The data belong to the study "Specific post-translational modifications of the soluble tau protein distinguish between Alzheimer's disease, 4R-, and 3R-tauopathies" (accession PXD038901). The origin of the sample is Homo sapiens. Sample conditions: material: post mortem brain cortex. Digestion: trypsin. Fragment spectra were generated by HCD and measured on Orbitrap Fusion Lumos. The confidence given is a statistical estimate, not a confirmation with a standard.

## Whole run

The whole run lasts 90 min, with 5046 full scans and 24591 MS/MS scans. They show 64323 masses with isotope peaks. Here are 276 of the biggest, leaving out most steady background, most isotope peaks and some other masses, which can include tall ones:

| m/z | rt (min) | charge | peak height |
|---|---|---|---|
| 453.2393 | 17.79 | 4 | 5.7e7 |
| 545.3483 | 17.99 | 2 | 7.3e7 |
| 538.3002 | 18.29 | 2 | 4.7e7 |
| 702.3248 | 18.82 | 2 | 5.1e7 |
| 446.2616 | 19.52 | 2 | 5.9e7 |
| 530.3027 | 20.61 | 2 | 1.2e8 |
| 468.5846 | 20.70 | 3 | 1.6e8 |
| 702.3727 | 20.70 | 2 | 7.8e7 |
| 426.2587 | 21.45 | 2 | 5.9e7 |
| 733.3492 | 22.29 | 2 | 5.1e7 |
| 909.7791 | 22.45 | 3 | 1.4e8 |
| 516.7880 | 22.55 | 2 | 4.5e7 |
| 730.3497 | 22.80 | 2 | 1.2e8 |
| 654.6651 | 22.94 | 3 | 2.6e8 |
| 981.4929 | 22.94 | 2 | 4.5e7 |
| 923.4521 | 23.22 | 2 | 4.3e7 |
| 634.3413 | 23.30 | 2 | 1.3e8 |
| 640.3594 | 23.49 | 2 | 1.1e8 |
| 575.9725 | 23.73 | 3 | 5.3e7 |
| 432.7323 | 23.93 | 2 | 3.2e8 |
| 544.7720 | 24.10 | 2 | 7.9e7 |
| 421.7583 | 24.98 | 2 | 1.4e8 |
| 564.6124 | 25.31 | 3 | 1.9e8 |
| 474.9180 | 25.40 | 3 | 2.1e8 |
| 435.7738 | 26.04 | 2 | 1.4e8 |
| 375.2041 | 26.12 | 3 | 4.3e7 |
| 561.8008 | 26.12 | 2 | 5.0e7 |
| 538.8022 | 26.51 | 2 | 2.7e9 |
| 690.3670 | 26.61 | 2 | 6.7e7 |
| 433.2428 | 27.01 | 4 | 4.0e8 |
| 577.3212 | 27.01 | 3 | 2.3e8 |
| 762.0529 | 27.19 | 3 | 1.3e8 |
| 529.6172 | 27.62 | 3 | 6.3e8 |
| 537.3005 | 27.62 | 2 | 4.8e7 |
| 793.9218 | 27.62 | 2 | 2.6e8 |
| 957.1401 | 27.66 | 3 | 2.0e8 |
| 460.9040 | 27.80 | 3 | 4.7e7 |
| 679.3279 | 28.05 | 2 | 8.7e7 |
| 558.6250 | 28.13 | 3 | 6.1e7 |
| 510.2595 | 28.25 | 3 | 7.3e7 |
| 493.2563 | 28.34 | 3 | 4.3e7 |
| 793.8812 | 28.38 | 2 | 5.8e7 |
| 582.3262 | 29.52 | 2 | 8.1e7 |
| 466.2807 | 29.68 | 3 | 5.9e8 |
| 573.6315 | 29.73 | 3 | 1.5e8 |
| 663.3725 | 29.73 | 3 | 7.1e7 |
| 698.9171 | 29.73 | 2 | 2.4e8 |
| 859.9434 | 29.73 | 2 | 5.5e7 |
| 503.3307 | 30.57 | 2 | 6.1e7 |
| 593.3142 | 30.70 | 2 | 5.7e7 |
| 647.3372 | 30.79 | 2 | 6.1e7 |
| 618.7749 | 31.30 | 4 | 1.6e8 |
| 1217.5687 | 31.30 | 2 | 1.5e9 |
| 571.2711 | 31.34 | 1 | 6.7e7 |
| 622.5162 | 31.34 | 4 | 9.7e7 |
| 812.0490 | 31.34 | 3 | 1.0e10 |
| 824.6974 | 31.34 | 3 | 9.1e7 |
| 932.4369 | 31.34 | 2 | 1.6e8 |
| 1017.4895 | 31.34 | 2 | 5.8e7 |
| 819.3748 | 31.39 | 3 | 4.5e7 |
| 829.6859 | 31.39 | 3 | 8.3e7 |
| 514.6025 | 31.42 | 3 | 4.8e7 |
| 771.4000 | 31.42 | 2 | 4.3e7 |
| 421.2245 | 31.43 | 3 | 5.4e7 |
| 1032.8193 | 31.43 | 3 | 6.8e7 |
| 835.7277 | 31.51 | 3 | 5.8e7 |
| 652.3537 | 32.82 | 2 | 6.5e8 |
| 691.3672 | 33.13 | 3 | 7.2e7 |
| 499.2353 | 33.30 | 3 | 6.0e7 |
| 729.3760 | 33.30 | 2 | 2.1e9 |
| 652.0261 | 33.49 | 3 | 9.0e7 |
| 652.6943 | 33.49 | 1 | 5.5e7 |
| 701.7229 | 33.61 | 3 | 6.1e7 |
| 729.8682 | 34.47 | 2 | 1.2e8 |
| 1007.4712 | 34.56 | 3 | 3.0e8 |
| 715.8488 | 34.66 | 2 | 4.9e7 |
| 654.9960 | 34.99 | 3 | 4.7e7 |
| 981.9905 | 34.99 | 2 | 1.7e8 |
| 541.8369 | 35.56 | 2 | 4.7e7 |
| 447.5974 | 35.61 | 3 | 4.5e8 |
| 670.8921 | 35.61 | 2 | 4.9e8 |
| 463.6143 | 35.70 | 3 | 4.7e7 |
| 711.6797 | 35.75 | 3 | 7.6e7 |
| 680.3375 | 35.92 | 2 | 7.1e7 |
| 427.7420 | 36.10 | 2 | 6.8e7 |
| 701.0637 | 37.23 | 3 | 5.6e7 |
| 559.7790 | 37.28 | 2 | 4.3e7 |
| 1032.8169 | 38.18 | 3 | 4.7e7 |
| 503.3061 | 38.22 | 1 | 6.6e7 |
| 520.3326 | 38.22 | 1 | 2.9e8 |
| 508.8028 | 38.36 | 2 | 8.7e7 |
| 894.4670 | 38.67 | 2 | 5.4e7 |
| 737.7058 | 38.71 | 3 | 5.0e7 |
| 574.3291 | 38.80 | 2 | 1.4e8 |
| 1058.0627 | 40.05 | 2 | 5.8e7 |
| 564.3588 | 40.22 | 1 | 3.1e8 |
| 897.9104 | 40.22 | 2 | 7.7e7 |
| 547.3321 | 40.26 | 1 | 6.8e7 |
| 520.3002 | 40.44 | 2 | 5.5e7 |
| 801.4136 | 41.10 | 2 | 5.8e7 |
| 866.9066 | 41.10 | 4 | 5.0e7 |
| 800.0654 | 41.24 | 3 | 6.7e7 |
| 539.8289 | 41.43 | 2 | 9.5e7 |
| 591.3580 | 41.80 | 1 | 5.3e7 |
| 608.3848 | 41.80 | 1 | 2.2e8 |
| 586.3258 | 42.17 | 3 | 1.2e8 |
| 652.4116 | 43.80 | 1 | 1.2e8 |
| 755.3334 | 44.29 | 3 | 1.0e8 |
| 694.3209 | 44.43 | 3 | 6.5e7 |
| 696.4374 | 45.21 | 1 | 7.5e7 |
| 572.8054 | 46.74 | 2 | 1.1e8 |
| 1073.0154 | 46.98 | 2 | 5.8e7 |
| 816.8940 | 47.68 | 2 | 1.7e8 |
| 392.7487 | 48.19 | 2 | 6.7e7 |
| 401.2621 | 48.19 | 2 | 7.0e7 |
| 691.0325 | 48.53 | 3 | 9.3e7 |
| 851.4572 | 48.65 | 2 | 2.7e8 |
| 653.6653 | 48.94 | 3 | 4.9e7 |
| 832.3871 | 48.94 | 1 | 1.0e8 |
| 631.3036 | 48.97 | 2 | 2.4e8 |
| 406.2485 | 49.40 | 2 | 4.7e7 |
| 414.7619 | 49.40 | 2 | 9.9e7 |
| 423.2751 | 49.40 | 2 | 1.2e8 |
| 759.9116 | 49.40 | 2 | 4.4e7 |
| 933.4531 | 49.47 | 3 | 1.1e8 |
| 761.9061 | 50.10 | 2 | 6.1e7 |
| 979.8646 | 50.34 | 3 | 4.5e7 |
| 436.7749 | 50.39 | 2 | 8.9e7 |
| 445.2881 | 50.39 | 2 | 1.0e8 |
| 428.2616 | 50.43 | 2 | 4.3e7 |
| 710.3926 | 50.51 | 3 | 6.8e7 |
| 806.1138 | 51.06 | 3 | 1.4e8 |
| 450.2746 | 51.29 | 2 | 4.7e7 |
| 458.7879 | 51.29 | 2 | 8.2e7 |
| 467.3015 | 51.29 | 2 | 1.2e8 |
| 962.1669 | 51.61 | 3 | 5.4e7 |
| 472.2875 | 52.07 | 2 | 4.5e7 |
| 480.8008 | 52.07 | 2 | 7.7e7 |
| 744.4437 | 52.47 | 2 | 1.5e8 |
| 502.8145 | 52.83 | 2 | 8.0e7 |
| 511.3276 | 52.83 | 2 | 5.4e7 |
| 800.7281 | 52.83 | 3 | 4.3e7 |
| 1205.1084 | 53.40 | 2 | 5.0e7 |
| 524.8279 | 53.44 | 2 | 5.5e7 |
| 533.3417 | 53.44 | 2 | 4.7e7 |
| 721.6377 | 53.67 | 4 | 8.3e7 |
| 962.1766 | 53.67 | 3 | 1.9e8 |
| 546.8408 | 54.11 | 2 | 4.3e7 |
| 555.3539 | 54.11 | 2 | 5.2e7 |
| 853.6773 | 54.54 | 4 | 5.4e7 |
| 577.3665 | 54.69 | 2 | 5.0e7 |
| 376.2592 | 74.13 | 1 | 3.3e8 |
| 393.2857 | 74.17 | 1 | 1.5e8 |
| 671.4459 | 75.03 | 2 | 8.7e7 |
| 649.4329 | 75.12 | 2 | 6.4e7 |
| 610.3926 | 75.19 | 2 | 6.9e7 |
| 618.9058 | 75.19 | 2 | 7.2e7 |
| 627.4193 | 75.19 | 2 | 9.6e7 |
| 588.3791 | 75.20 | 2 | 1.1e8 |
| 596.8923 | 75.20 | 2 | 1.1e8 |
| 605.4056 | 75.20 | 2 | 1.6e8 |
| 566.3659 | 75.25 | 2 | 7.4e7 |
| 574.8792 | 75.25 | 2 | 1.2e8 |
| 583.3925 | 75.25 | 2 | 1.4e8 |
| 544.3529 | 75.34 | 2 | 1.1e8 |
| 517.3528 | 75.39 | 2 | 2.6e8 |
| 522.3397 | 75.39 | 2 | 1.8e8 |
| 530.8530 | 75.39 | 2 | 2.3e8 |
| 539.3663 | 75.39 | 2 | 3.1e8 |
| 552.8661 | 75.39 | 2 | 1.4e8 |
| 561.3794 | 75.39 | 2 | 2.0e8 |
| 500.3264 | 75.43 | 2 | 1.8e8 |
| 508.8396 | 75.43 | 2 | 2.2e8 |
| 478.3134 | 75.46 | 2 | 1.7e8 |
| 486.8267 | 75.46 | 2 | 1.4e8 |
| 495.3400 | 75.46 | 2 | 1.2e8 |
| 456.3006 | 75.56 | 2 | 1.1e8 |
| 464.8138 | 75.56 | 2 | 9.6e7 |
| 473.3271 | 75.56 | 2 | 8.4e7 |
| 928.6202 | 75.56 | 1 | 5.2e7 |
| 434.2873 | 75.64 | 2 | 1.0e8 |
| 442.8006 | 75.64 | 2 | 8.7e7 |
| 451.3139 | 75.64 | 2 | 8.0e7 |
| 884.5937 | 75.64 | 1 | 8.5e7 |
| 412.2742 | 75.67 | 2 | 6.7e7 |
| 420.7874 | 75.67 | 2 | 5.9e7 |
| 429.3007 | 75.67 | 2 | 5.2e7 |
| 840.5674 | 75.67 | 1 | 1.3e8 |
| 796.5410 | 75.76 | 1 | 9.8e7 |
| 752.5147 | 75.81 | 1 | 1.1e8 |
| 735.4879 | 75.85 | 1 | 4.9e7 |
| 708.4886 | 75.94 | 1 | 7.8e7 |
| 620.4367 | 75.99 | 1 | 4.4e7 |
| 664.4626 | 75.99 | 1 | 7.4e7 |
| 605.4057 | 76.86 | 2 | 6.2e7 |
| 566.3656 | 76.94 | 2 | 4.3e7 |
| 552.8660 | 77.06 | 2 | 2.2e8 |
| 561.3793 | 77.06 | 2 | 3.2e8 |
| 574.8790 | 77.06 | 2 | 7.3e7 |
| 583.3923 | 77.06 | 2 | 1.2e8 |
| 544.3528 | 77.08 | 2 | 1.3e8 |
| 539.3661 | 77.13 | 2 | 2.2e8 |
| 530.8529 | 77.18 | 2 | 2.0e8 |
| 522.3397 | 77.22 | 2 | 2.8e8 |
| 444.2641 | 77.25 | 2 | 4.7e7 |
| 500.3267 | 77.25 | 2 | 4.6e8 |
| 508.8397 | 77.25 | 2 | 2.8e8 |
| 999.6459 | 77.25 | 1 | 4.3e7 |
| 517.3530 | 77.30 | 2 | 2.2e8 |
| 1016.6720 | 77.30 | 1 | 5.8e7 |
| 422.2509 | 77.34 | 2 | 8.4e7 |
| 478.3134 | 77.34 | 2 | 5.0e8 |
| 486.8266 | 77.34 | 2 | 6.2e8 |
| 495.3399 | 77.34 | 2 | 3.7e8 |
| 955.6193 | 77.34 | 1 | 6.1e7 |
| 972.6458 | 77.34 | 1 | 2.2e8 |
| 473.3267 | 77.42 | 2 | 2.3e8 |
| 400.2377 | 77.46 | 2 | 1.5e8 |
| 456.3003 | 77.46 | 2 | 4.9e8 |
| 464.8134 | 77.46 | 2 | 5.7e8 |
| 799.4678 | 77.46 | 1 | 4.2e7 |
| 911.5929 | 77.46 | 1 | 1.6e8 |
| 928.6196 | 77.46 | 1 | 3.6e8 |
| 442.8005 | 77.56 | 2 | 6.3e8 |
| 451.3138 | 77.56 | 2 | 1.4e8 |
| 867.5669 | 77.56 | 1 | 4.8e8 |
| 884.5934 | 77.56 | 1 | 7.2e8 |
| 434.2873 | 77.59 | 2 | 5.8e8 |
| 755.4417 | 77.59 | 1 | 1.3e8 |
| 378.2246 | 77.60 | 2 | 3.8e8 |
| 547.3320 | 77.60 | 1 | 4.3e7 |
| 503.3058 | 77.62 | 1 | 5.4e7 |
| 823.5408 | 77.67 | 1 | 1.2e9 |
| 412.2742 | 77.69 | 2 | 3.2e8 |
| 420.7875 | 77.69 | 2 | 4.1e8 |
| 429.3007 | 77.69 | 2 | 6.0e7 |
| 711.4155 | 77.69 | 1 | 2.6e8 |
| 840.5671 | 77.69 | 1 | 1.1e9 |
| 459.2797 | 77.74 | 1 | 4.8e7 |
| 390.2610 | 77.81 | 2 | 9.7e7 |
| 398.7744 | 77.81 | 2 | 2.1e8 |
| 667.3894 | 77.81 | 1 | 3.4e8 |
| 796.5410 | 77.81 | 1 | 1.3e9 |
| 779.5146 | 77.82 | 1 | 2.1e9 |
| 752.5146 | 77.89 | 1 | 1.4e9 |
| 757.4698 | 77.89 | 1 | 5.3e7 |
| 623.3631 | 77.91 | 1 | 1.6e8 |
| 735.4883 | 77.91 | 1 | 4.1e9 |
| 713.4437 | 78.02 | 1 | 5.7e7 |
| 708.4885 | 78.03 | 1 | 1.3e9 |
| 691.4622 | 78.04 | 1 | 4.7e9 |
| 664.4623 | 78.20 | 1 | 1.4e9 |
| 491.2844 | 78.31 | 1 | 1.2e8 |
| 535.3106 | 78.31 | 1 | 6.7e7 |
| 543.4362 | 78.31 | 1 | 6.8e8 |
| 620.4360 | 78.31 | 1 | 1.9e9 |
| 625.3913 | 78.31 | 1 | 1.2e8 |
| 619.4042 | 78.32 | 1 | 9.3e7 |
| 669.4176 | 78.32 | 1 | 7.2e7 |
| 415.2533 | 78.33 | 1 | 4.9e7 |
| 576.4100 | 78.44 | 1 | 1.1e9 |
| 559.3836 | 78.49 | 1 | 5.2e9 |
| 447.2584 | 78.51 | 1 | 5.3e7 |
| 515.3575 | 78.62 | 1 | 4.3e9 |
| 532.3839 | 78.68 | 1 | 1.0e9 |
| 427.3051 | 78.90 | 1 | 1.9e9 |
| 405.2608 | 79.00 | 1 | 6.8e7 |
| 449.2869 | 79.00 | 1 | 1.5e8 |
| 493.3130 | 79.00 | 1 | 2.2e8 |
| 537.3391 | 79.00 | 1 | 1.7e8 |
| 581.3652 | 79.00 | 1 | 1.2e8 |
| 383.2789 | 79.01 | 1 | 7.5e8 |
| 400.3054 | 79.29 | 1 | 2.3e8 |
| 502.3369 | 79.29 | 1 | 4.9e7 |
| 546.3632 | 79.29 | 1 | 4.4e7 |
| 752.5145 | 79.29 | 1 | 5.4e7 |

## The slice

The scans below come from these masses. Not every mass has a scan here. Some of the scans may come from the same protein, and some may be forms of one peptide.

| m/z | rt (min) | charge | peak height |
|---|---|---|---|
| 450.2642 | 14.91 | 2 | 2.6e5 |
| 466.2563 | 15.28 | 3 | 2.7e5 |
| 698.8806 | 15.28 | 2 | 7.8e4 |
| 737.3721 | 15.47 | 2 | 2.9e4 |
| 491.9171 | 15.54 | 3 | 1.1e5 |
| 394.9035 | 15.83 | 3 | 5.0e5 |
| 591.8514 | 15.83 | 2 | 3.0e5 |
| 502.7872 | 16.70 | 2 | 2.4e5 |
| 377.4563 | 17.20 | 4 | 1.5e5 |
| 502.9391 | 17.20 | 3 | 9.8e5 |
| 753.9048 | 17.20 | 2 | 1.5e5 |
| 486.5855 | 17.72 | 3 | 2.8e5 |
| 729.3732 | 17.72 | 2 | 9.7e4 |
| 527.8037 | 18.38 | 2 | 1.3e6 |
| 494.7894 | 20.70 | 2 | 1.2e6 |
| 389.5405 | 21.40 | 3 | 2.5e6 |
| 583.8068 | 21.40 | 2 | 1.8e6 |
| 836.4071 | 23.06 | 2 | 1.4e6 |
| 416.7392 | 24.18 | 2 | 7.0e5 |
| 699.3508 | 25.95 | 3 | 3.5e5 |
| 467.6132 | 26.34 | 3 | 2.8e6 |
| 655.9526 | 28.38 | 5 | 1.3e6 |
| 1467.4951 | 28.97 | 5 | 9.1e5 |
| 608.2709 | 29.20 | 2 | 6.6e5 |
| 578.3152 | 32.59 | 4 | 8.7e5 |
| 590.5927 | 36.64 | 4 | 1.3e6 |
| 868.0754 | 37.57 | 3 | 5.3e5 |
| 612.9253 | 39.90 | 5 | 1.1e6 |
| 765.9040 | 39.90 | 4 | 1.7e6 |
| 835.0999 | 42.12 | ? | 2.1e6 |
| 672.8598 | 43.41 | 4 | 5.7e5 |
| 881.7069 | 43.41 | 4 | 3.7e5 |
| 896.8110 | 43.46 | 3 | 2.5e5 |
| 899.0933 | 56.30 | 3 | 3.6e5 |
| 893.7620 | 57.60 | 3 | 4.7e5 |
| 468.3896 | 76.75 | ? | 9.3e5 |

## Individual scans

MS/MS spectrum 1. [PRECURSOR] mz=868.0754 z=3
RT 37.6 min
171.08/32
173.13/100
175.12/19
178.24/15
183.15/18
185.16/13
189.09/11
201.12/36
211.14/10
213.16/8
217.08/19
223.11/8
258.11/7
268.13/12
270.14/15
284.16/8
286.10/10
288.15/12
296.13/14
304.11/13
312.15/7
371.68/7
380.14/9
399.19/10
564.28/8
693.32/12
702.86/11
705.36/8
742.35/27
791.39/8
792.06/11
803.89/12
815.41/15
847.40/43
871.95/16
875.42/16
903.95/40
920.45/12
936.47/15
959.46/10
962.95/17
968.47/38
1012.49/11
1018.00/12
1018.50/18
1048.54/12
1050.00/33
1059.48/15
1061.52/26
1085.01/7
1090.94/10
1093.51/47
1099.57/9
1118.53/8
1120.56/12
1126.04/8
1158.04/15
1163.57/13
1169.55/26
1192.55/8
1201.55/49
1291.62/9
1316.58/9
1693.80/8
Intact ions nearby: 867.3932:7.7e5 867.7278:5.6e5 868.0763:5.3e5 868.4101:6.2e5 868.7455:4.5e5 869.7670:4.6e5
Ions assigned:
175.12	y1
564.28	y4
693.32	y5
920.45	y7
1048.54	y8
1163.57	y9
1291.62	y10
702.86	y11++
803.89	y13++
1693.80	y14
847.40	y14++
903.95	y15++
968.47	y16++
1050.00	y17++
1158.04	y19++
1201.55	y20++
201.12	b2
288.15	b3
1099.57	y9-CH4SO
815.41	y14-CH4SO++
871.95	y15-CH4SO++
936.47	y16-CH4SO++
959.46	y16-H2O++
1018.00	y17-CH4SO++
1085.01	y18-NH3++
1126.04	y19-CH4SO++
1169.55	y20-CH4SO++
1192.55	y20-H2O++
270.14	b3-H2O
399.19	b4-H2O
173.13	a2
189.09	internal SE-CO
217.08	internal SE
286.10	internal SES-H2O
304.11	internal SES
380.14	internal ESY
1018.50	y17-CH4SO++ iso1
Peptide matches:
1. SLSESYELSSDLQDKQVEM(+15.99)LER | 0.99

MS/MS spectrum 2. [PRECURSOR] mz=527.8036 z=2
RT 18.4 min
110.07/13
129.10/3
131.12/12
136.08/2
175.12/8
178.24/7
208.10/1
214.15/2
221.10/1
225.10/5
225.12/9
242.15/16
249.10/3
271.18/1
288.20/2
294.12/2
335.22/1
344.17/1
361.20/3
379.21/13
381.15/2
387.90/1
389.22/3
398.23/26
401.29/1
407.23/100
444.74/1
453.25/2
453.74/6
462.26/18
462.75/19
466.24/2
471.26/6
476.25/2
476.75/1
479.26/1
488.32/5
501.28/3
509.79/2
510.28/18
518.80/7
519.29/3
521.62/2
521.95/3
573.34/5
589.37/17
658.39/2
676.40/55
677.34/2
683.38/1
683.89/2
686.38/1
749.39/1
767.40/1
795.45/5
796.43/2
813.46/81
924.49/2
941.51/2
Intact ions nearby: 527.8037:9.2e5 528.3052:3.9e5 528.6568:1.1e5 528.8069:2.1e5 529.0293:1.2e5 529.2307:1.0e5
Ions assigned:
175.12	y1
288.20	y2
401.29	y3
488.32	y4
589.37	y5
676.40	y6
813.46	y7
407.23	y7++
941.51	y8
471.26	y8++
242.15	b2
379.21	b3
466.24	b4
767.40	b7
271.18	y2-NH3
658.39	y6-H2O
795.45	y7-H2O
796.43	y7-NH3
398.23	y7-H2O++
924.49	y8-NH3
462.26	y8-H2O++
462.75	y8-NH3++
225.12	b2-NH3
361.20	b3-H2O
749.39	b7-H2O
214.15	a2
518.80	parent-H2O++
519.29	parent-NH3++
225.10	internal HS
110.07	immonium H
Peptide matches:
1. LQHSTSILR | 0.99

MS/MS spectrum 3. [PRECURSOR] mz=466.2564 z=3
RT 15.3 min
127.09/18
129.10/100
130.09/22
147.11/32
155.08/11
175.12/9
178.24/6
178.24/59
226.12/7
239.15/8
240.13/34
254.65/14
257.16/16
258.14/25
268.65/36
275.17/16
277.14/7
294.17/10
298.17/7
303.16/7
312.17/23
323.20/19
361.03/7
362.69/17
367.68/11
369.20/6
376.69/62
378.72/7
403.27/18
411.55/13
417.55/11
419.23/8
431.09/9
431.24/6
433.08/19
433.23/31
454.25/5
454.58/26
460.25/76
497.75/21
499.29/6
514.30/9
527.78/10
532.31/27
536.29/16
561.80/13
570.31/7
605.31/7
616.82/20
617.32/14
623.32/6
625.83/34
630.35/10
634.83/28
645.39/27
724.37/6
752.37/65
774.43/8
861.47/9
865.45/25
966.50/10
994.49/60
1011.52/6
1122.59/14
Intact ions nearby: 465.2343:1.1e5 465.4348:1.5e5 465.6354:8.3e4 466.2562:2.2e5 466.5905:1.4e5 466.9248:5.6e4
Ions assigned:
147.11	y1
275.17	y2
403.27	y3
532.31	y4
645.39	y5
323.20	y5++
774.43	y6
861.47	y7
431.24	y7++
630.35	y10++
294.17	b2
536.29	b4
268.65	b4++
623.32	b5
312.17	b5++
752.37	b6
376.69	b6++
865.45	b7
433.23	b7++
994.49	b8
497.75	b8++
1122.59	b9
561.80	b9++
625.83	b10++
129.10	y1-H2O
130.09	y1-NH3
257.16	y2-H2O
258.14	y2-NH3
514.30	y4-H2O
378.72	y6-H2O++
277.14	b2-NH3
605.31	b5-H2O
303.16	b5-H2O++
367.68	b6-H2O++
616.82	b10-H2O++
617.32	b10-NH3++
724.37	a6
966.50	a8
460.25	parent-H2O+++
499.29	internal LEKQ
Peptide matches:
1. HRIESELEKQK | 0.99

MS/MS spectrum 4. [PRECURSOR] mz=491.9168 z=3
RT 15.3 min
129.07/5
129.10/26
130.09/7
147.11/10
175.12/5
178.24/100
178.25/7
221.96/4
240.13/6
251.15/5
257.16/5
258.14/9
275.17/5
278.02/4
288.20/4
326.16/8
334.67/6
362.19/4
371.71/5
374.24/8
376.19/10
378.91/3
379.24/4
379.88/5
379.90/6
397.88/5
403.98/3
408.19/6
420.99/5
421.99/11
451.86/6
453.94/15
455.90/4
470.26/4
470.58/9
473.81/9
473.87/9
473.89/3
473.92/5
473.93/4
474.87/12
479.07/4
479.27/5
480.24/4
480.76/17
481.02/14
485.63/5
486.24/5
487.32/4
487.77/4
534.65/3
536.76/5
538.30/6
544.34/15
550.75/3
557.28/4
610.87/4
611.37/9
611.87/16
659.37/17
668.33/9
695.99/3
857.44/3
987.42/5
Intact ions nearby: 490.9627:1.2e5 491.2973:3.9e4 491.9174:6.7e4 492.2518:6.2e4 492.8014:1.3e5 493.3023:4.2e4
Ions assigned:
147.11	y1
275.17	y2
374.24	y3
487.32	y4
544.34	y5
659.37	y6
379.24	b3
668.33	b6
334.67	b6++
408.19	b7++
987.42	b9
550.75	b10++
129.10	y1-H2O
130.09	y1-NH3
257.16	y2-H2O
258.14	y2-NH3
857.44	y8-CH4SO
326.16	b6-NH3++
470.58	parent-CH4SO+++
486.24	parent-NH3+++
Peptide matches:
1. KLHSSDM(+15.99)N(+0.98)GLVQK | 0.99

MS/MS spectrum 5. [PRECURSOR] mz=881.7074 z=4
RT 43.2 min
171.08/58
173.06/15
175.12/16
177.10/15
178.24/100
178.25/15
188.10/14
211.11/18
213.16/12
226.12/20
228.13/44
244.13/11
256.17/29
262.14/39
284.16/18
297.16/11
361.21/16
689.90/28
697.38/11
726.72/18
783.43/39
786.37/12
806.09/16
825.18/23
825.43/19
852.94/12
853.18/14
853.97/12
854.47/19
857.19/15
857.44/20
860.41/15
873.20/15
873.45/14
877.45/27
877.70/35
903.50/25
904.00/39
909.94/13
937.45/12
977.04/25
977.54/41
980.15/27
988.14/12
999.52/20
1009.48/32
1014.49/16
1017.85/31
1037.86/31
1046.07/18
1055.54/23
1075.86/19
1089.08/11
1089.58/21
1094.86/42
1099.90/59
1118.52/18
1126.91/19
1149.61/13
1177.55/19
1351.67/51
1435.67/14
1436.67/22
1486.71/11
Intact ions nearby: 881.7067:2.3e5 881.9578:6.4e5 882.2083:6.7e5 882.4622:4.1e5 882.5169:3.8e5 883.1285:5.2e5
Ions assigned:
262.14	y2
361.21	y3
853.97	y15++
903.50	y16++
977.04	y17++
697.38	y18+++
1089.08	y19++
228.13	b2
1177.55	b10
786.37	b14++
244.13	y2-H2O
211.11	b2-NH3
297.16	b3-H2O
877.45	parent-NH3++++
854.47	y15++ iso1
877.70	parent-NH3++++ iso1
904.00	y16++ iso1
977.54	y17++ iso1
1089.58	y19++ iso1
Peptide matches:
1. VQSVDKQYNDGLSHFVISSVSPTRYELIVDK | 0.90

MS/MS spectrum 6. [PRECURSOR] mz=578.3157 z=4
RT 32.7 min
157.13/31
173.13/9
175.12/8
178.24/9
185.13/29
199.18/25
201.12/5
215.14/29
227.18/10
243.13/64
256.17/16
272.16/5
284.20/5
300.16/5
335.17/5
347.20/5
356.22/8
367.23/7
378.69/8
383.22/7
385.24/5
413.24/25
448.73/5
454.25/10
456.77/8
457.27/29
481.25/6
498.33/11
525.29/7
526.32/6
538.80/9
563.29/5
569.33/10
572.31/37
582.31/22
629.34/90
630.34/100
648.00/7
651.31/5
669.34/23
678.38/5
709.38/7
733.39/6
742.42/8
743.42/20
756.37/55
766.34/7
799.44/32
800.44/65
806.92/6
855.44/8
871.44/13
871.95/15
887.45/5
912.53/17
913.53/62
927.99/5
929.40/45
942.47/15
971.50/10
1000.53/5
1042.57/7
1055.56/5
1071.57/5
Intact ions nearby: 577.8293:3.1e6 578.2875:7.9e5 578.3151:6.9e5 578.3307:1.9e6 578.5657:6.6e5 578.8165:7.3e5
Ions assigned:
175.12	y1
383.22	y3
454.25	y4
525.29	y5
582.31	y6
669.34	y7
335.17	y7++
756.37	y8
378.69	y8++
855.44	y9
942.47	y10
1055.56	y11
806.92	y17++
871.44	y18++
927.99	y19++
971.50	y20++
648.00	y20+++
709.38	y22+++
185.13	b2
256.17	b3
733.39	y16-H2O++
157.13	a2
272.16	internal ALS
385.24	internal ALSI
871.95	y18++ iso1
Peptide matches:
1. LAALSIEEGKSGVLSVSSGAAAHR | 0.99
Likely also present: LELGIGPGAATR, 2+, precursor 577.83. Ions: b2 243.13, y3 347.20, b3 356.22, b4 413.24, b5 526.32, y6 572.31, y7 629.34, y8 742.42, y9 799.44, y10 912.53

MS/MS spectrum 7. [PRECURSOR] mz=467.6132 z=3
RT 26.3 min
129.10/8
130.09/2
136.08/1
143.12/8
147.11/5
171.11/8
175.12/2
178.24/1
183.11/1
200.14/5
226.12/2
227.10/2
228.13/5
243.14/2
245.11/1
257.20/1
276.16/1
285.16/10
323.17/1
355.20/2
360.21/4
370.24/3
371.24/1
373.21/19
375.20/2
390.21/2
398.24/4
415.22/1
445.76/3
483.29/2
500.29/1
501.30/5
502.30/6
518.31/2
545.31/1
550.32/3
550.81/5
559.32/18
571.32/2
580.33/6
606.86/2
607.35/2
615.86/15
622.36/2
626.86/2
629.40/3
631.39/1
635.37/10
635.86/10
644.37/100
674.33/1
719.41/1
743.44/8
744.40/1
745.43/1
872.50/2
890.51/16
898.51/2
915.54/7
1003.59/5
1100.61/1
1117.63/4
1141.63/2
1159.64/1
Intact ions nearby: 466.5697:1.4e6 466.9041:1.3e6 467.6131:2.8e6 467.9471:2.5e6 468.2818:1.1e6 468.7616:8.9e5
Ions assigned:
147.11	y1
276.16	y2
373.21	y3
501.30	y4
629.40	y5
743.44	y6
890.51	y7
445.76	y7++
1003.59	y8
502.30	y8++
1117.63	y9
559.32	y9++
615.86	y10++
644.37	y11++
171.11	b2
398.24	b4
129.10	y1-H2O
130.09	y1-NH3
355.20	y3-H2O
483.29	y4-H2O
872.50	y7-H2O
1100.61	y9-NH3
550.32	y9-H2O++
550.81	y9-NH3++
606.86	y10-H2O++
607.35	y10-NH3++
635.37	y11-H2O++
635.86	y11-NH3++
143.12	a2
370.24	a4
200.14	internal LN-CO
227.10	internal PE
228.13	internal LN
243.14	internal NK
257.20	internal KK
285.16	internal GLN
371.24	internal NKK
375.20	internal NLF
390.21	internal FNK
518.31	internal FNKK
Peptide matches:
1. IGLNLFNKKPEK | 0.99

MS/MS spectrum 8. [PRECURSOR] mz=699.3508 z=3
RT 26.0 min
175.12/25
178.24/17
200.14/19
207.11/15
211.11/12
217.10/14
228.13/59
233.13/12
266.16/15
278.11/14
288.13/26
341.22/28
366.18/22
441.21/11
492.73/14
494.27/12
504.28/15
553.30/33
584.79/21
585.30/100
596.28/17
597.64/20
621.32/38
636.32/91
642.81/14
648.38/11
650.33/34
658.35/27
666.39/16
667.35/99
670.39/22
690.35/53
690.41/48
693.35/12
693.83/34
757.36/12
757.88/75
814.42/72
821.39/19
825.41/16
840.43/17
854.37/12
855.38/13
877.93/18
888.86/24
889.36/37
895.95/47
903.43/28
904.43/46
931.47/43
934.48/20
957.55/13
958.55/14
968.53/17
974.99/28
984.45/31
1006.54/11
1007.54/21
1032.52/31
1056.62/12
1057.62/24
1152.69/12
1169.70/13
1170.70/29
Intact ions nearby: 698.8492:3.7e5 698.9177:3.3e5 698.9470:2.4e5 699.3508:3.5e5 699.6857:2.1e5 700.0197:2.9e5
Ions assigned:
175.12	y1
636.32	y11++
693.83	y12++
757.88	y13++
814.42	y14++
895.95	y15++
597.64	y15+++
931.47	y16++
621.32	y16+++
974.99	y17++
650.33	y17+++
825.41	b7
217.10	b2-H2O
288.13	b3-H2O
207.11	a2
693.35	parent-H2O+++
Peptide matches:
1. FSAYIKN(+0.98)SRPEANEALER | 0.90

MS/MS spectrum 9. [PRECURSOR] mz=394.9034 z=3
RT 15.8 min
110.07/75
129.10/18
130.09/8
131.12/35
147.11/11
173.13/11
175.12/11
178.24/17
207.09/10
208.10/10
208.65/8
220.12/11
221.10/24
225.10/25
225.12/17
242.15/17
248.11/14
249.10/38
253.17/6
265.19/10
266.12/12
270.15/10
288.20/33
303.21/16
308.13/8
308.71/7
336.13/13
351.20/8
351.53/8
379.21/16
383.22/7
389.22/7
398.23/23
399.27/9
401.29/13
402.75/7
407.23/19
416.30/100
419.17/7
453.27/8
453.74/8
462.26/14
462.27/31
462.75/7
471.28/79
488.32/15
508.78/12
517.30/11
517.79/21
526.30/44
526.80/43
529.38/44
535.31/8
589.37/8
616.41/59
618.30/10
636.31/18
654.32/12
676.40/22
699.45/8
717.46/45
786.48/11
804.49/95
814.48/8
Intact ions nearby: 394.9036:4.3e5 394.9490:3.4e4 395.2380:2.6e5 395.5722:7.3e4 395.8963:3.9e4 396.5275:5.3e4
Relative to scan 2, this peptide measures about 128.10 Da heavier. The peaks in common include scan 2's b2 and b3. Moved by the same mass: scan 2's y1 to 303.21 (y2 here), y2 to 416.30 (y3 here), y3 to 529.38 (y4 here), y4 to 616.41 (y5 here), y5 to 717.46 (y6 here).
Ions assigned:
147.11	y1
303.21	y2
416.30	y3
208.65	y3++
529.38	y4
265.19	y4++
616.41	y5
308.71	y5++
717.46	y6
804.49	y7
402.75	y7++
471.28	y8++
535.31	y9++
242.15	b2
379.21	b3
654.32	b6
129.10	y1-H2O
130.09	y1-NH3
399.27	y3-NH3
699.45	y6-H2O
786.48	y7-H2O
462.27	y8-H2O++
526.30	y9-H2O++
526.80	y9-NH3++
225.12	b2-NH3
636.31	b6-H2O
207.09	internal HS-H2O
225.10	internal HS
266.12	internal QH
110.07	immonium H
Peptide matches:
1. LQHSTSILRK | 0.99

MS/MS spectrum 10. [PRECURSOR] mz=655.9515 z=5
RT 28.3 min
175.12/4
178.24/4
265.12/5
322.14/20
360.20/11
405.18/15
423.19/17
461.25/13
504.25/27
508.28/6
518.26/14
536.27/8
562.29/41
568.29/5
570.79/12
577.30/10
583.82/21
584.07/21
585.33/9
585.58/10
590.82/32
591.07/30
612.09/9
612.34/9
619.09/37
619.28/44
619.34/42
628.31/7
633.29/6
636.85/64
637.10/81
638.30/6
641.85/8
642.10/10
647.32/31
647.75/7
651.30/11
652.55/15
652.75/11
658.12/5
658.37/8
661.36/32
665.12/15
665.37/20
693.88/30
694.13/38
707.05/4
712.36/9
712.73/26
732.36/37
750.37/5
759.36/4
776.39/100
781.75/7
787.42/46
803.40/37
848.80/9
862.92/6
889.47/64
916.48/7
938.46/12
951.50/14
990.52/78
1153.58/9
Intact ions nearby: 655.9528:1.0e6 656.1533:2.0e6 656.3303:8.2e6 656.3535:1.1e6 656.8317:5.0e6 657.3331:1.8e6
Ions assigned:
175.12	y1
360.20	y3
504.25	y5
619.28	y6
732.36	y7
803.40	y8
916.48	y9
570.79	y11++
712.36	b6
938.46	b8
712.73	b18+++
787.42	b20+++
848.80	b22+++
652.55	parent-NH3^5
652.75	parent-NH3^5 iso1
Peptide matches:
1. SLPREEPELRPRPPRPLDSHLAIN(+0.98)GSANR | 0.90

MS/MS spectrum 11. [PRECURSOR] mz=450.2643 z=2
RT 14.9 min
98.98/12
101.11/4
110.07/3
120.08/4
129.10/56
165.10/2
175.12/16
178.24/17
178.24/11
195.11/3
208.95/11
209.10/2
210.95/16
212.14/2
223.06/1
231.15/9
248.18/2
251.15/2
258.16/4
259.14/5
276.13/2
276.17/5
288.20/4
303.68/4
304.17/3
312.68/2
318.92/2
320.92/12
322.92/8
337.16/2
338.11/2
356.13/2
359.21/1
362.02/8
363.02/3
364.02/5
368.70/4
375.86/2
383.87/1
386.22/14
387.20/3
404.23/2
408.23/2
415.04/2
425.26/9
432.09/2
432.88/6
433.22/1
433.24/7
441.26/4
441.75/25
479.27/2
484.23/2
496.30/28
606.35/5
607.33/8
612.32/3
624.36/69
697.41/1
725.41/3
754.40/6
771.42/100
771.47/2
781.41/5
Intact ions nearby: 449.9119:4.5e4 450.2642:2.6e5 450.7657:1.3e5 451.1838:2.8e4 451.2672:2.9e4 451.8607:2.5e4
Ions assigned:
175.12	y1
288.20	y2
425.26	y3
496.30	y4
624.36	y5
312.68	y5++
771.42	y6
386.22	y6++
276.17	b2
404.23	b3
612.32	b5
725.41	b6
408.23	y3-NH3
479.27	y4-NH3
607.33	y5-NH3
304.17	y5-NH3++
754.40	y6-NH3
258.16	b2-H2O
259.14	b2-NH3
387.20	b3-NH3
101.11	a1
248.18	a2
697.41	a6
441.26	parent-H2O++
441.75	parent-NH3++
209.10	internal AH
251.15	internal HI
276.13	internal FQ
337.16	internal QAH
484.23	internal FQAH
110.07	immonium H
120.08	immonium F
Peptide matches:
1. KFQAHIR | 0.99

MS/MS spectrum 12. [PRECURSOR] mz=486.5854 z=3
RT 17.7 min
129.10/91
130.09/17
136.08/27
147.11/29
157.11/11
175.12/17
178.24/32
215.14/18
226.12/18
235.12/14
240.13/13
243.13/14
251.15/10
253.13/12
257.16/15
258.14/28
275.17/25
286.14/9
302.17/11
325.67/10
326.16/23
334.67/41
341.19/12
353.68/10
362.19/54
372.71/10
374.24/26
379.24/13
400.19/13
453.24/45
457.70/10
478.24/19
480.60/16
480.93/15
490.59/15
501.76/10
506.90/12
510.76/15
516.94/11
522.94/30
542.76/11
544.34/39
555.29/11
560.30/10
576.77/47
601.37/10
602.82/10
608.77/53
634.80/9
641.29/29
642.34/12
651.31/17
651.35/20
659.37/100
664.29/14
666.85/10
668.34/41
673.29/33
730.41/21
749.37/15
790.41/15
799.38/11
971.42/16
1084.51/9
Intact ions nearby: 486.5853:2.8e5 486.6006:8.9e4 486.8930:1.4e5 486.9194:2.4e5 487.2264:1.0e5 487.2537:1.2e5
Against scan 4, the neutral mass is about 15.99 Da lighter. Recurring here: that scan's b3, b6, b6++, y1, y2, y3, y5 and y6. Shifted by that mass, divided by the ion's charge: that scan's b7++ to 400.19, b9 to 971.42, b10++ to 542.76.
Ions assigned:
147.11	y1
275.17	y2
374.24	y3
544.34	y5
659.37	y6
790.41	y7
379.24	b3
668.34	b6
334.67	b6++
799.38	b7
400.19	b7++
457.70	b8++
971.42	b9
1084.51	b10
542.76	b10++
129.10	y1-H2O
130.09	y1-NH3
257.16	y2-H2O
258.14	y2-NH3
642.34	y6-NH3
651.31	b6-NH3
325.67	b6-H2O++
326.16	b6-NH3++
286.14	internal N(+0.98)GL
Peptide matches:
1. KLHSSDMN(+0.98)GLVQK | 0.99

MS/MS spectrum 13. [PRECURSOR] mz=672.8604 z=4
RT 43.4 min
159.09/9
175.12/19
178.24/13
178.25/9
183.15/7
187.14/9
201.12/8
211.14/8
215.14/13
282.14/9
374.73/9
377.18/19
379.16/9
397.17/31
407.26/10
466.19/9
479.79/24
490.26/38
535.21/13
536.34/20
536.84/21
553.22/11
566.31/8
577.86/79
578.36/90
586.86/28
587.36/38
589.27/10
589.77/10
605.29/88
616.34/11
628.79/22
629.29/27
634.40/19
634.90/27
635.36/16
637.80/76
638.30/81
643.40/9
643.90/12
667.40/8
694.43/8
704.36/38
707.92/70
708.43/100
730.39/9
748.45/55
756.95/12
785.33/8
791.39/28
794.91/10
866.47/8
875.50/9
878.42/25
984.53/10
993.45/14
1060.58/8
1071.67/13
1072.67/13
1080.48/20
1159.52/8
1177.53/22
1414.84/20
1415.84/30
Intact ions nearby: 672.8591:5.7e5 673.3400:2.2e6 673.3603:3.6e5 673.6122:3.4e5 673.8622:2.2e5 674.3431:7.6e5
Ions assigned:
175.12	y1
377.18	y3
490.26	y4
605.29	y5
704.36	y6
791.39	y7
878.42	y8
993.45	y9
1080.48	y10
1177.53	y11
589.27	y11++
637.80	y12++
635.36	b5
748.45	b6
374.73	b6++
479.79	b8++
1071.67	b9
536.34	b9++
586.86	b10++
643.40	b11++
1414.84	b12
707.92	b12++
1159.52	y11-H2O
628.79	y12-H2O++
577.86	b10-H2O++
634.40	b11-H2O++
183.15	internal LP-CO
187.14	internal LT-CO
201.12	internal LS
211.14	internal LP
215.14	internal LT
282.14	internal PPS
397.17	internal PPSD
667.40	internal PLLTIE
536.84	b9++ iso1
578.36	b10-H2O++ iso1
587.36	b10++ iso1
589.77	y11++ iso1
629.29	y12-H2O++ iso1
634.90	b11-H2O++ iso1
638.30	y12++ iso1
643.90	b11++ iso1
708.43	b12++ iso1
1072.67	b9 iso1
1415.84	b12 iso1
Peptide matches:
1. LRVEHLPLLTIEPPSDSSVDLSDR | 0.99

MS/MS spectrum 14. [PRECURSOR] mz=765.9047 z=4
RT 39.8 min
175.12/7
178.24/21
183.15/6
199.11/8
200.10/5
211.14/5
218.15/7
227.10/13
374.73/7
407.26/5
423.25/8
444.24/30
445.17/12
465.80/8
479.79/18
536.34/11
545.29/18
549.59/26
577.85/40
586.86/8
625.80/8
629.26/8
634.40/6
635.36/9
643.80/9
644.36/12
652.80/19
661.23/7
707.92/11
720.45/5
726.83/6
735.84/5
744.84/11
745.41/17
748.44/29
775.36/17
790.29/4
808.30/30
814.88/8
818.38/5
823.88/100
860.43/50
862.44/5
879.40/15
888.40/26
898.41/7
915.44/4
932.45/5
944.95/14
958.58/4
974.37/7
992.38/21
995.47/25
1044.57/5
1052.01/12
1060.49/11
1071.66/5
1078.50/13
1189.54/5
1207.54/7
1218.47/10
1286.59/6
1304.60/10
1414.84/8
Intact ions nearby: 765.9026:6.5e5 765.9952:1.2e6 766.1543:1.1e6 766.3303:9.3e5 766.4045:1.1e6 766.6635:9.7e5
Against scan 13, the neutral mass is about 372.18 Da heavier. The peaks in common include that scan's b6++, b8++, b9, b9++, b10++, b12, b12++ and y1. Moved by the same mass, divided by the ion's charge: scan 13's y4 to 862.44 (y7 here), y11++ to 775.36 (y14++ here), y12++ to 823.88 (y15++ here).
Ions assigned:
175.12	y1
862.44	y7
625.80	y11++
726.83	y13++
775.36	y14++
823.88	y15++
549.59	y15+++
888.40	y16++
944.95	y17++
995.47	y18++
1052.01	y19++
635.36	b5
748.44	b6
374.73	b6++
423.25	b7++
958.58	b8
479.79	b8++
1071.66	b9
536.34	b9++
586.86	b10++
1414.84	b12
707.92	b12++
814.88	y15-H2O++
879.40	y16-H2O++
577.85	b10-H2O++
634.40	b11-H2O++
720.45	a6
183.15	internal LP-CO
199.11	internal EP-CO
211.14	internal LP
227.10	internal EP
Peptide matches:
1. LRVEHLPLLTIEPPSDSSVDLSDRSER | 0.99

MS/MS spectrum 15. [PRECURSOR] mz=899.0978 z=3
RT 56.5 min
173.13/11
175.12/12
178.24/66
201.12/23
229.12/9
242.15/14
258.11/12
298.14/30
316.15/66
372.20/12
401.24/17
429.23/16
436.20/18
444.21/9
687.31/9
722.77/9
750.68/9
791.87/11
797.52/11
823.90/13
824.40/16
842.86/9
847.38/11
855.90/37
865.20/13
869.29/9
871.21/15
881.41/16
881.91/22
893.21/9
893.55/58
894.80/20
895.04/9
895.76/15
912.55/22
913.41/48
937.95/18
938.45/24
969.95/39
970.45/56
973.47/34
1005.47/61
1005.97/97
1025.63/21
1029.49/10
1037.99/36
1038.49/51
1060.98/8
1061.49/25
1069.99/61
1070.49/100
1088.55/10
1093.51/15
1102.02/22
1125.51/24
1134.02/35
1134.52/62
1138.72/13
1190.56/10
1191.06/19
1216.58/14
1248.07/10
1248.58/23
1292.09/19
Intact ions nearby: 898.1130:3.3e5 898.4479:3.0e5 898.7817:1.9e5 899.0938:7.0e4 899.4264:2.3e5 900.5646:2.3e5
Ions assigned:
175.12	y1
436.20	y3
791.87	y13++
855.90	y14++
913.41	y15++
969.95	y16++
1005.47	y17++
1069.99	y18++
1134.02	y19++
1190.56	y20++
1248.07	y21++
201.12	b2
316.15	b3
429.23	b4
372.20	y3-CH4SO
687.31	y6-CH4SO
823.90	y14-CH4SO++
847.38	y14-NH3++
881.41	y15-CH4SO++
937.95	y16-CH4SO++
973.47	y17-CH4SO++
1037.99	y18-CH4SO++
1060.98	y18-H2O++
1061.49	y18-NH3++
1102.02	y19-CH4SO++
1125.51	y19-NH3++
298.14	b3-H2O
173.13	a2
401.24	a4
444.21	internal SDLQ
824.40	y14-CH4SO++ iso1
881.91	y15-CH4SO++ iso1
938.45	y16-CH4SO++ iso1
970.45	y16++ iso1
1005.97	y17++ iso1
1038.49	y18-CH4SO++ iso1
1070.49	y18++ iso1
1134.52	y19++ iso1
1191.06	y20++ iso1
1248.58	y21++ iso1
Peptide matches:
1. LSDLQEALDQALNYVRDAEDM(+15.99)NR | 0.90

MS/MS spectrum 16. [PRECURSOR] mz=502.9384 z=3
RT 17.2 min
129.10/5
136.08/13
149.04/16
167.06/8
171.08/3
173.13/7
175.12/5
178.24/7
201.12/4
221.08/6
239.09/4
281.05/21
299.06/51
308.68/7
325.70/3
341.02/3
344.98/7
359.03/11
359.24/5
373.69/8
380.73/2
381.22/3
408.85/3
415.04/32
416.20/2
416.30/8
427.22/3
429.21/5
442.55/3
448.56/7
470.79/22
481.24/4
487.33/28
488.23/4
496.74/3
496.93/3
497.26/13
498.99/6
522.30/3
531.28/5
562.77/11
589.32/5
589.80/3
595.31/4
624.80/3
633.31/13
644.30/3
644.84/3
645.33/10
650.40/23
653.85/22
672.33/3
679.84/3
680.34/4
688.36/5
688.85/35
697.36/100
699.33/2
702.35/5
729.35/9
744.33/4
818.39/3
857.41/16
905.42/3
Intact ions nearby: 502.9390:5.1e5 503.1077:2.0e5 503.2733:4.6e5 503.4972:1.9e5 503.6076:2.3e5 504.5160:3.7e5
Ions assigned:
416.30	y3
487.33	y4
650.40	y5
325.70	y5++
589.32	y9++
653.85	y10++
697.36	y11++
201.12	b2
729.35	b6
857.41	b7
429.21	b7++
129.10	y1-H2O
381.22	y6-NH3++
644.84	y10-H2O++
645.33	y10-NH3++
688.36	y11-H2O++
688.85	y11-NH3++
672.33	b11-NH3++
173.13	a2
496.93	parent-H2O+++
497.26	parent-NH3+++
136.08	immonium Y
Peptide matches:
1. LSERENQYALRK | 0.99

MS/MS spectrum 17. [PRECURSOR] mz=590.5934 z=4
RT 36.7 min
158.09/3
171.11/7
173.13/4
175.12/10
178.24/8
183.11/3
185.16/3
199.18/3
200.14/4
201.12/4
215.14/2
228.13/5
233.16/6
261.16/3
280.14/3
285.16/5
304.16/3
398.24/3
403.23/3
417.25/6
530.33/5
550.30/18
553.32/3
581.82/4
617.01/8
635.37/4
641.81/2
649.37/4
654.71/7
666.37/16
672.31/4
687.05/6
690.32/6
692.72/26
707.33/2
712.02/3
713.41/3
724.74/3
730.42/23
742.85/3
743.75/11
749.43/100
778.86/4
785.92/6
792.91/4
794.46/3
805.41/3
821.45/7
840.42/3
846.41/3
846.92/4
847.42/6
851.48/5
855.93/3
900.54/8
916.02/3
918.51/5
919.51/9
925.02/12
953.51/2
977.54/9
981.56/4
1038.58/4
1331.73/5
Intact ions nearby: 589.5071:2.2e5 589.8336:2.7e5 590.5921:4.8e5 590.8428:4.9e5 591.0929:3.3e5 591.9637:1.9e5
Compared with scan 7, this peptide measures about 958.53 Da heavier. The peaks in common include scan 7's b2 and b4. Moved by the same mass, divided by the ion's charge: scan 7's y3 to 1331.73 (y11 here), y7++ to 925.02 (y15++ here), y8++ to 981.56 (y16++ here), y9++ to 1038.58 (y17++ here).
Ions assigned:
175.12	y1
304.16	y2
417.25	y3
530.33	y4
821.45	y6
977.54	y8
553.32	y9++
1331.73	y11
666.37	y11++
730.42	y12++
794.46	y13++
851.48	y14++
925.02	y15++
617.01	y15+++
981.56	y16++
654.71	y16+++
1038.58	y17++
692.72	y17+++
749.43	y19+++
171.11	b2
398.24	b4
158.09	y1-NH3
916.02	y15-H2O++
200.14	internal LN-CO
228.13	internal LN
233.16	internal LF-CO
261.16	internal LF
285.16	internal GLN
Peptide matches:
1. IGLNLFNKKPEKGVQYLIER | 0.99

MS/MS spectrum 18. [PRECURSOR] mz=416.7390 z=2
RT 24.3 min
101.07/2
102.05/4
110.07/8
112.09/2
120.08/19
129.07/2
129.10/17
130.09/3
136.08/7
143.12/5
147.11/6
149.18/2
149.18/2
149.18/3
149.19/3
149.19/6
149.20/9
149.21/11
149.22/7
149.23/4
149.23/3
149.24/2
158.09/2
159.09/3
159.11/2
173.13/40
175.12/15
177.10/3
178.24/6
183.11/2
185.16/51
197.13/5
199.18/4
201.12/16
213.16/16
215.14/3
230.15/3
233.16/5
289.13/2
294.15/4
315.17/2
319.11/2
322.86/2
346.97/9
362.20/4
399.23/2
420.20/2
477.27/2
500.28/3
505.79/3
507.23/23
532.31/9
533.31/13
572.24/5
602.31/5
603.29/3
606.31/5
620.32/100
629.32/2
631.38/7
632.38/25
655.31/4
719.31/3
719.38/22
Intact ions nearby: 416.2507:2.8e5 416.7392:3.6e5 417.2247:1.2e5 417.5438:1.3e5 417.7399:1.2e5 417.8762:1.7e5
Ions assigned:
175.12	y1
420.20	y3
507.23	y4
620.32	y5
719.38	y6
213.16	b2
158.09	y1-NH3
289.13	y2-NH3
602.31	y5-H2O
603.29	y5-NH3
185.16	a2
173.13	internal LS-CO
183.11	internal LS-H2O
201.12	internal LS
315.17	internal LSN
112.09	immonium R-NH3
Peptide matches:
1. IVLSNMR | 0.98

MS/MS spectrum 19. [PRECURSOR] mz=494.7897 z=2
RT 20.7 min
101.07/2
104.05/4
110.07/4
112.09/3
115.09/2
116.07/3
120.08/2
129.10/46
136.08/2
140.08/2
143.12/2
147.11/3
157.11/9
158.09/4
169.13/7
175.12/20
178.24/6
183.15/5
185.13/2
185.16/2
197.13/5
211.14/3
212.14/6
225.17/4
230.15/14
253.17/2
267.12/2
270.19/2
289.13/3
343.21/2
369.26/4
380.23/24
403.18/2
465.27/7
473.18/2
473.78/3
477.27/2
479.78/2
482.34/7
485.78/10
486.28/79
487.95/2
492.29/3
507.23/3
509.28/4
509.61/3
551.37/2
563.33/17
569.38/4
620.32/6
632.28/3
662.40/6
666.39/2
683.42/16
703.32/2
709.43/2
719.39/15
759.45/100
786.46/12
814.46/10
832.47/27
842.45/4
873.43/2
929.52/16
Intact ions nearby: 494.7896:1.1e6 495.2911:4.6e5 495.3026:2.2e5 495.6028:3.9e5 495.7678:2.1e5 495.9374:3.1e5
Relative to scan 18, this peptide measures about 156.10 Da heavier. Shared peaks include that scan's y1, y4, y5 and y6. Shifted by that mass: scan 18's b2 to 369.26 (b3 here).
Ions assigned:
175.12	y1
507.23	y4
620.32	y5
719.39	y6
832.47	y7
270.19	b2
369.26	b3
482.34	b4
569.38	b5
683.42	b6
814.46	b7
157.11	y1-H2O
158.09	y1-NH3
289.13	y2-NH3
403.18	y3-NH3
253.17	b2-NH3
551.37	b5-H2O
666.39	b6-NH3
786.46	a7
485.78	parent-H2O++
486.28	parent-NH3++
104.05	immonium M
112.09	immonium R-NH3
Peptide matches:
1. RIVLSNMR | 0.99

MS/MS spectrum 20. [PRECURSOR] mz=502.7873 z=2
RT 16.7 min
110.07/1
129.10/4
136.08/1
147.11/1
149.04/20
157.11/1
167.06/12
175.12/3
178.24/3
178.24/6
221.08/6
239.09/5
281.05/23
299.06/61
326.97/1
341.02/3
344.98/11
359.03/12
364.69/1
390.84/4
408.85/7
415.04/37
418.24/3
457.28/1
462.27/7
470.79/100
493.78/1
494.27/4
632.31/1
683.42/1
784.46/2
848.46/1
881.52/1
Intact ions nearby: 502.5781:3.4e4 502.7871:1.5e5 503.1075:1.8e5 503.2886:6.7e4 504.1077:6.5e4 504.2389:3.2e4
Against scan 19, the neutral mass is about 16.00 Da heavier. Recurring here: that scan's b6 and y1. Moved by the same mass: scan 19's y7 to 848.46.
Ions assigned:
175.12	y1
848.46	y7
683.42	b6
157.11	y1-H2O
784.46	y7-CH4SO
470.79	parent-CH4SO++
493.78	parent-H2O++
494.27	parent-NH3++
Peptide matches:
1. RIVLSNM(+15.99)R | 0.90

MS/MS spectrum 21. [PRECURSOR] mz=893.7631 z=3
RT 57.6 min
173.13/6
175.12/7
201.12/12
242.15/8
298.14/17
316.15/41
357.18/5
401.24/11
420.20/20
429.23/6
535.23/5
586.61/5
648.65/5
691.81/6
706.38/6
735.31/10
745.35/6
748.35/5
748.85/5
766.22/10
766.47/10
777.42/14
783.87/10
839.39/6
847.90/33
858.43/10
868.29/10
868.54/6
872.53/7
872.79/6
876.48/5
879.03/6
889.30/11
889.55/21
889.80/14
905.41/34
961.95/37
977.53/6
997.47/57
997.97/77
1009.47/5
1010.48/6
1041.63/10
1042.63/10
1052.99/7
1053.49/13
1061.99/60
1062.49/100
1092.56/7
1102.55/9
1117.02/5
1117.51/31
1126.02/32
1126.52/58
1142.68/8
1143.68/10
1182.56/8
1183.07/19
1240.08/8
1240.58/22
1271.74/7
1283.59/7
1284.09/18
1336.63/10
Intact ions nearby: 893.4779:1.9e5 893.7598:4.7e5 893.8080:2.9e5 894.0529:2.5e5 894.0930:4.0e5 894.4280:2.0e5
Relative to scan 15, this peptide measures about 16.00 Da lighter. The peaks in common include scan 15's b2, b3, b4 and y1. Moved by the same mass, divided by the ion's charge: scan 15's y3 to 420.20, y13++ to 783.87, y14++ to 847.90, y15++ to 905.41, y16++ to 961.95.
Ions assigned:
175.12	y1
420.20	y3
535.23	y4
735.31	y6
691.81	y11++
748.35	y12++
783.87	y13++
847.90	y14++
905.41	y15++
961.95	y16++
997.47	y17++
1061.99	y18++
1126.02	y19++
1182.56	y20++
1240.08	y21++
1283.59	y22++
201.12	b2
316.15	b3
429.23	b4
839.39	y14-NH3++
1052.99	y18-H2O++
1053.49	y18-NH3++
1117.02	y19-H2O++
1117.51	y19-NH3++
298.14	b3-H2O
173.13	a2
401.24	a4
242.15	internal LQ
357.18	internal DLQ
748.85	y12++ iso1
997.97	y17++ iso1
1062.49	y18++ iso1
1126.52	y19++ iso1
1183.07	y20++ iso1
1240.58	y21++ iso1
1284.09	y22++ iso1
Peptide matches:
1. LSDLQEALDQALNYVRDAEDMNR | 0.99

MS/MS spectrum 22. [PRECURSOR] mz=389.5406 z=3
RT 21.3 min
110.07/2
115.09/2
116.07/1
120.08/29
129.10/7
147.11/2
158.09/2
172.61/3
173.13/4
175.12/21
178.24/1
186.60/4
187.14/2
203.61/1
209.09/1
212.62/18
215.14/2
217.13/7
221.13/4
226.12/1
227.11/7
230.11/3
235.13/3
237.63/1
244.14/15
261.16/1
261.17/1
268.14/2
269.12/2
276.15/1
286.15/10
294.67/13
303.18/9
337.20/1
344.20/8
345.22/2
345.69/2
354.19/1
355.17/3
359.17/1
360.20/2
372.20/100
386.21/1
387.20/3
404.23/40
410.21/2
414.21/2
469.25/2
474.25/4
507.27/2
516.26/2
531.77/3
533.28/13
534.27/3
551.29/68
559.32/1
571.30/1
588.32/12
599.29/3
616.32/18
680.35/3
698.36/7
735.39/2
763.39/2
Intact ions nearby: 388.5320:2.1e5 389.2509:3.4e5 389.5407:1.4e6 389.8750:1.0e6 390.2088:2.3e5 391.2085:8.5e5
Ions assigned:
175.12	y1
303.18	y2
404.23	y3
551.29	y4
276.15	y4++
698.36	y5
244.14	b2
372.20	b3
186.60	b3++
469.25	b4
235.13	b4++
616.32	b5
763.39	b6
158.09	y1-NH3
286.15	y2-NH3
386.21	y3-H2O
387.20	y3-NH3
533.28	y4-H2O
534.27	y4-NH3
680.35	y5-H2O
531.77	y8-NH3++
227.11	b2-NH3
354.19	b3-H2O
355.17	b3-NH3
599.29	b5-NH3
344.20	a3
588.32	a5
735.39	a6
226.12	internal QP
230.11	internal TQ
120.08	immonium F
Peptide matches:
1. SRQPFFTQR | 0.99

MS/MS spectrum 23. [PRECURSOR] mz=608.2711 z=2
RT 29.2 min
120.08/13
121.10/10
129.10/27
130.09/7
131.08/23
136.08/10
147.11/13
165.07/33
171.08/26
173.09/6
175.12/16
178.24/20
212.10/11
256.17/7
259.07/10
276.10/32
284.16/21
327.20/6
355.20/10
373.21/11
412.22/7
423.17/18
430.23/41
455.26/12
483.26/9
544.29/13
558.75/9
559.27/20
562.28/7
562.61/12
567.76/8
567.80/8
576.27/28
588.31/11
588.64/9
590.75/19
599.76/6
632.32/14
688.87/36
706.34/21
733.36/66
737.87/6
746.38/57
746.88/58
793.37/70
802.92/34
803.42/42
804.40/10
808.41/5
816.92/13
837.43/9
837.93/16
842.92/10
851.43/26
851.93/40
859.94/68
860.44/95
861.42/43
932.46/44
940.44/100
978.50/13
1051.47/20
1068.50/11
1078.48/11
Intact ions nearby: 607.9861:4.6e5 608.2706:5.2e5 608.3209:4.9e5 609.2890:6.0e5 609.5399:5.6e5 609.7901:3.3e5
Ions assigned:
147.11	y1
373.21	y3
430.23	y4
559.27	y5
706.34	y6
793.37	y7
940.44	y8
1068.50	y9
276.10	b2
423.17	b3
129.10	y1-H2O
130.09	y1-NH3
355.20	y3-H2O
412.22	y4-H2O
1051.47	y9-NH3
212.10	b2-CH4SO
259.07	b2-NH3
576.27	parent-CH4SO++
599.76	parent-NH3++
120.08	immonium F
Peptide matches:
1. M(+15.99)QFSFEGPEK | 0.99

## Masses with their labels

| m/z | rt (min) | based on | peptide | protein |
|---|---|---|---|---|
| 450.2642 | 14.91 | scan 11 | KFQAHIR | IQSEC1 (or a close relative) |
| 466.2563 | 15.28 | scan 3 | HRIESELEKQK | IQSEC1 |
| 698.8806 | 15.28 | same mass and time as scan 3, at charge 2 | HRIESELEKQK | IQSEC1 |
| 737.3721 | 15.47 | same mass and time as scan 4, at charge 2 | KLHSSDM(+15.99)N(+0.98)GLVQK | LAMA4 |
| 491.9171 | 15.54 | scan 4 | KLHSSDM(+15.99)N(+0.98)GLVQK | LAMA4 |
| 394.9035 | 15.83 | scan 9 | LQHSTSILRK | IQSEC1 |
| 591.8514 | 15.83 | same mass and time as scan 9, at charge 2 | LQHSTSILRK | IQSEC1 |
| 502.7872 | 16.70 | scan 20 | RIVLSNM(+15.99)R | IQSEC1 |
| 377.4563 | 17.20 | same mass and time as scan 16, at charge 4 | LSERENQYALRK | LAMA4 |
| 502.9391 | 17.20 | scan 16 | LSERENQYALRK | LAMA4 |
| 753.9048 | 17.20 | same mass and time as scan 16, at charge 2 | LSERENQYALRK | LAMA4 |
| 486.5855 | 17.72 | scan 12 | KLHSSDMN(+0.98)GLVQK | LAMA4 |
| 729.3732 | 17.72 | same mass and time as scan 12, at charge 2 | KLHSSDMN(+0.98)GLVQK | LAMA4 |
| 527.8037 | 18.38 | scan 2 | LQHSTSILR | IQSEC1 |
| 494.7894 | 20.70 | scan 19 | RIVLSNMR | IQSEC1 |
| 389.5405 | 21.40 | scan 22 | SRQPFFTQR | LAMA4 |
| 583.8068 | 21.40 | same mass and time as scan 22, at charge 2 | SRQPFFTQR | LAMA4 |
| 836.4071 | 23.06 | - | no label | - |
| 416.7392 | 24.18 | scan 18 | IVLSNMR | IQSEC1 |
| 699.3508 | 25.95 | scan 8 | FSAYIKN(+0.98)SRPEANEALER | CLIC4 |
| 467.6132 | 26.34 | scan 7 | IGLNLFNKKPEK | IQSEC1 (or a close relative) |
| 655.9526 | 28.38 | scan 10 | SLPREEPELRPRPPRPLDSHLAIN(+0.98)GSANR | IQSEC1 |
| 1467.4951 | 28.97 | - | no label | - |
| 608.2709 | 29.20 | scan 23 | M(+15.99)QFSFEGPEK | IQSEC1 |
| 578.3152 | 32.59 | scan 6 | LAALSIEEGKSGVLSVSSGAAAHR | LAMA4 |
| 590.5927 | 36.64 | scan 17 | IGLNLFNKKPEKGVQYLIER | IQSEC1 |
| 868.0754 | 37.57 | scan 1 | SLSESYELSSDLQDKQVEM(+15.99)LER | IQSEC1 |
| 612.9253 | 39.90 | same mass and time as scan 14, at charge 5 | LRVEHLPLLTIEPPSDSSVDLSDRSER | IQSEC1 |
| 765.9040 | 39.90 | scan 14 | LRVEHLPLLTIEPPSDSSVDLSDRSER | IQSEC1 |
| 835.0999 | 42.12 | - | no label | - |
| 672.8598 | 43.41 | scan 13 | LRVEHLPLLTIEPPSDSSVDLSDR | IQSEC1 |
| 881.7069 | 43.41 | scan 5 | VQSVDKQYNDGLSHFVISSVSPTRYELIVDK | LAMA4 |
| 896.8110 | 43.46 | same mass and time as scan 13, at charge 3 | LRVEHLPLLTIEPPSDSSVDLSDR | IQSEC1 |
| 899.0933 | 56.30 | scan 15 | LSDLQEALDQALNYVRDAEDM(+15.99)NR | LAMA4 |
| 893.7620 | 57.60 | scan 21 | LSDLQEALDQALNYVRDAEDMNR | LAMA4 |
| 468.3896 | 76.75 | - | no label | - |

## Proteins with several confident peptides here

- Scans 1, 2, 3, 7, 9, 10, 11, 13, 14, 17, 18, 19, 20 and 23: 13 peptides of IQ motif and SEC7 domain-containing protein 1 (IQSEC1, Q6DN90). These scans cover residues 84-93, 105-126, 169-186, 372-398, 429-457, 530-549, 610-616 and 870-880 of its 963 residues. 2 of the peptides could also come from a close relative.
- Scans 4, 5, 6, 12, 15, 16, 21 and 22: 6 peptides of Laminin subunit alpha-4 (LAMA4, Q16363). These scans cover residues 286-309, 325-336, 432-440, 485-507, 607-619 and 1300-1330 of its 1823 residues.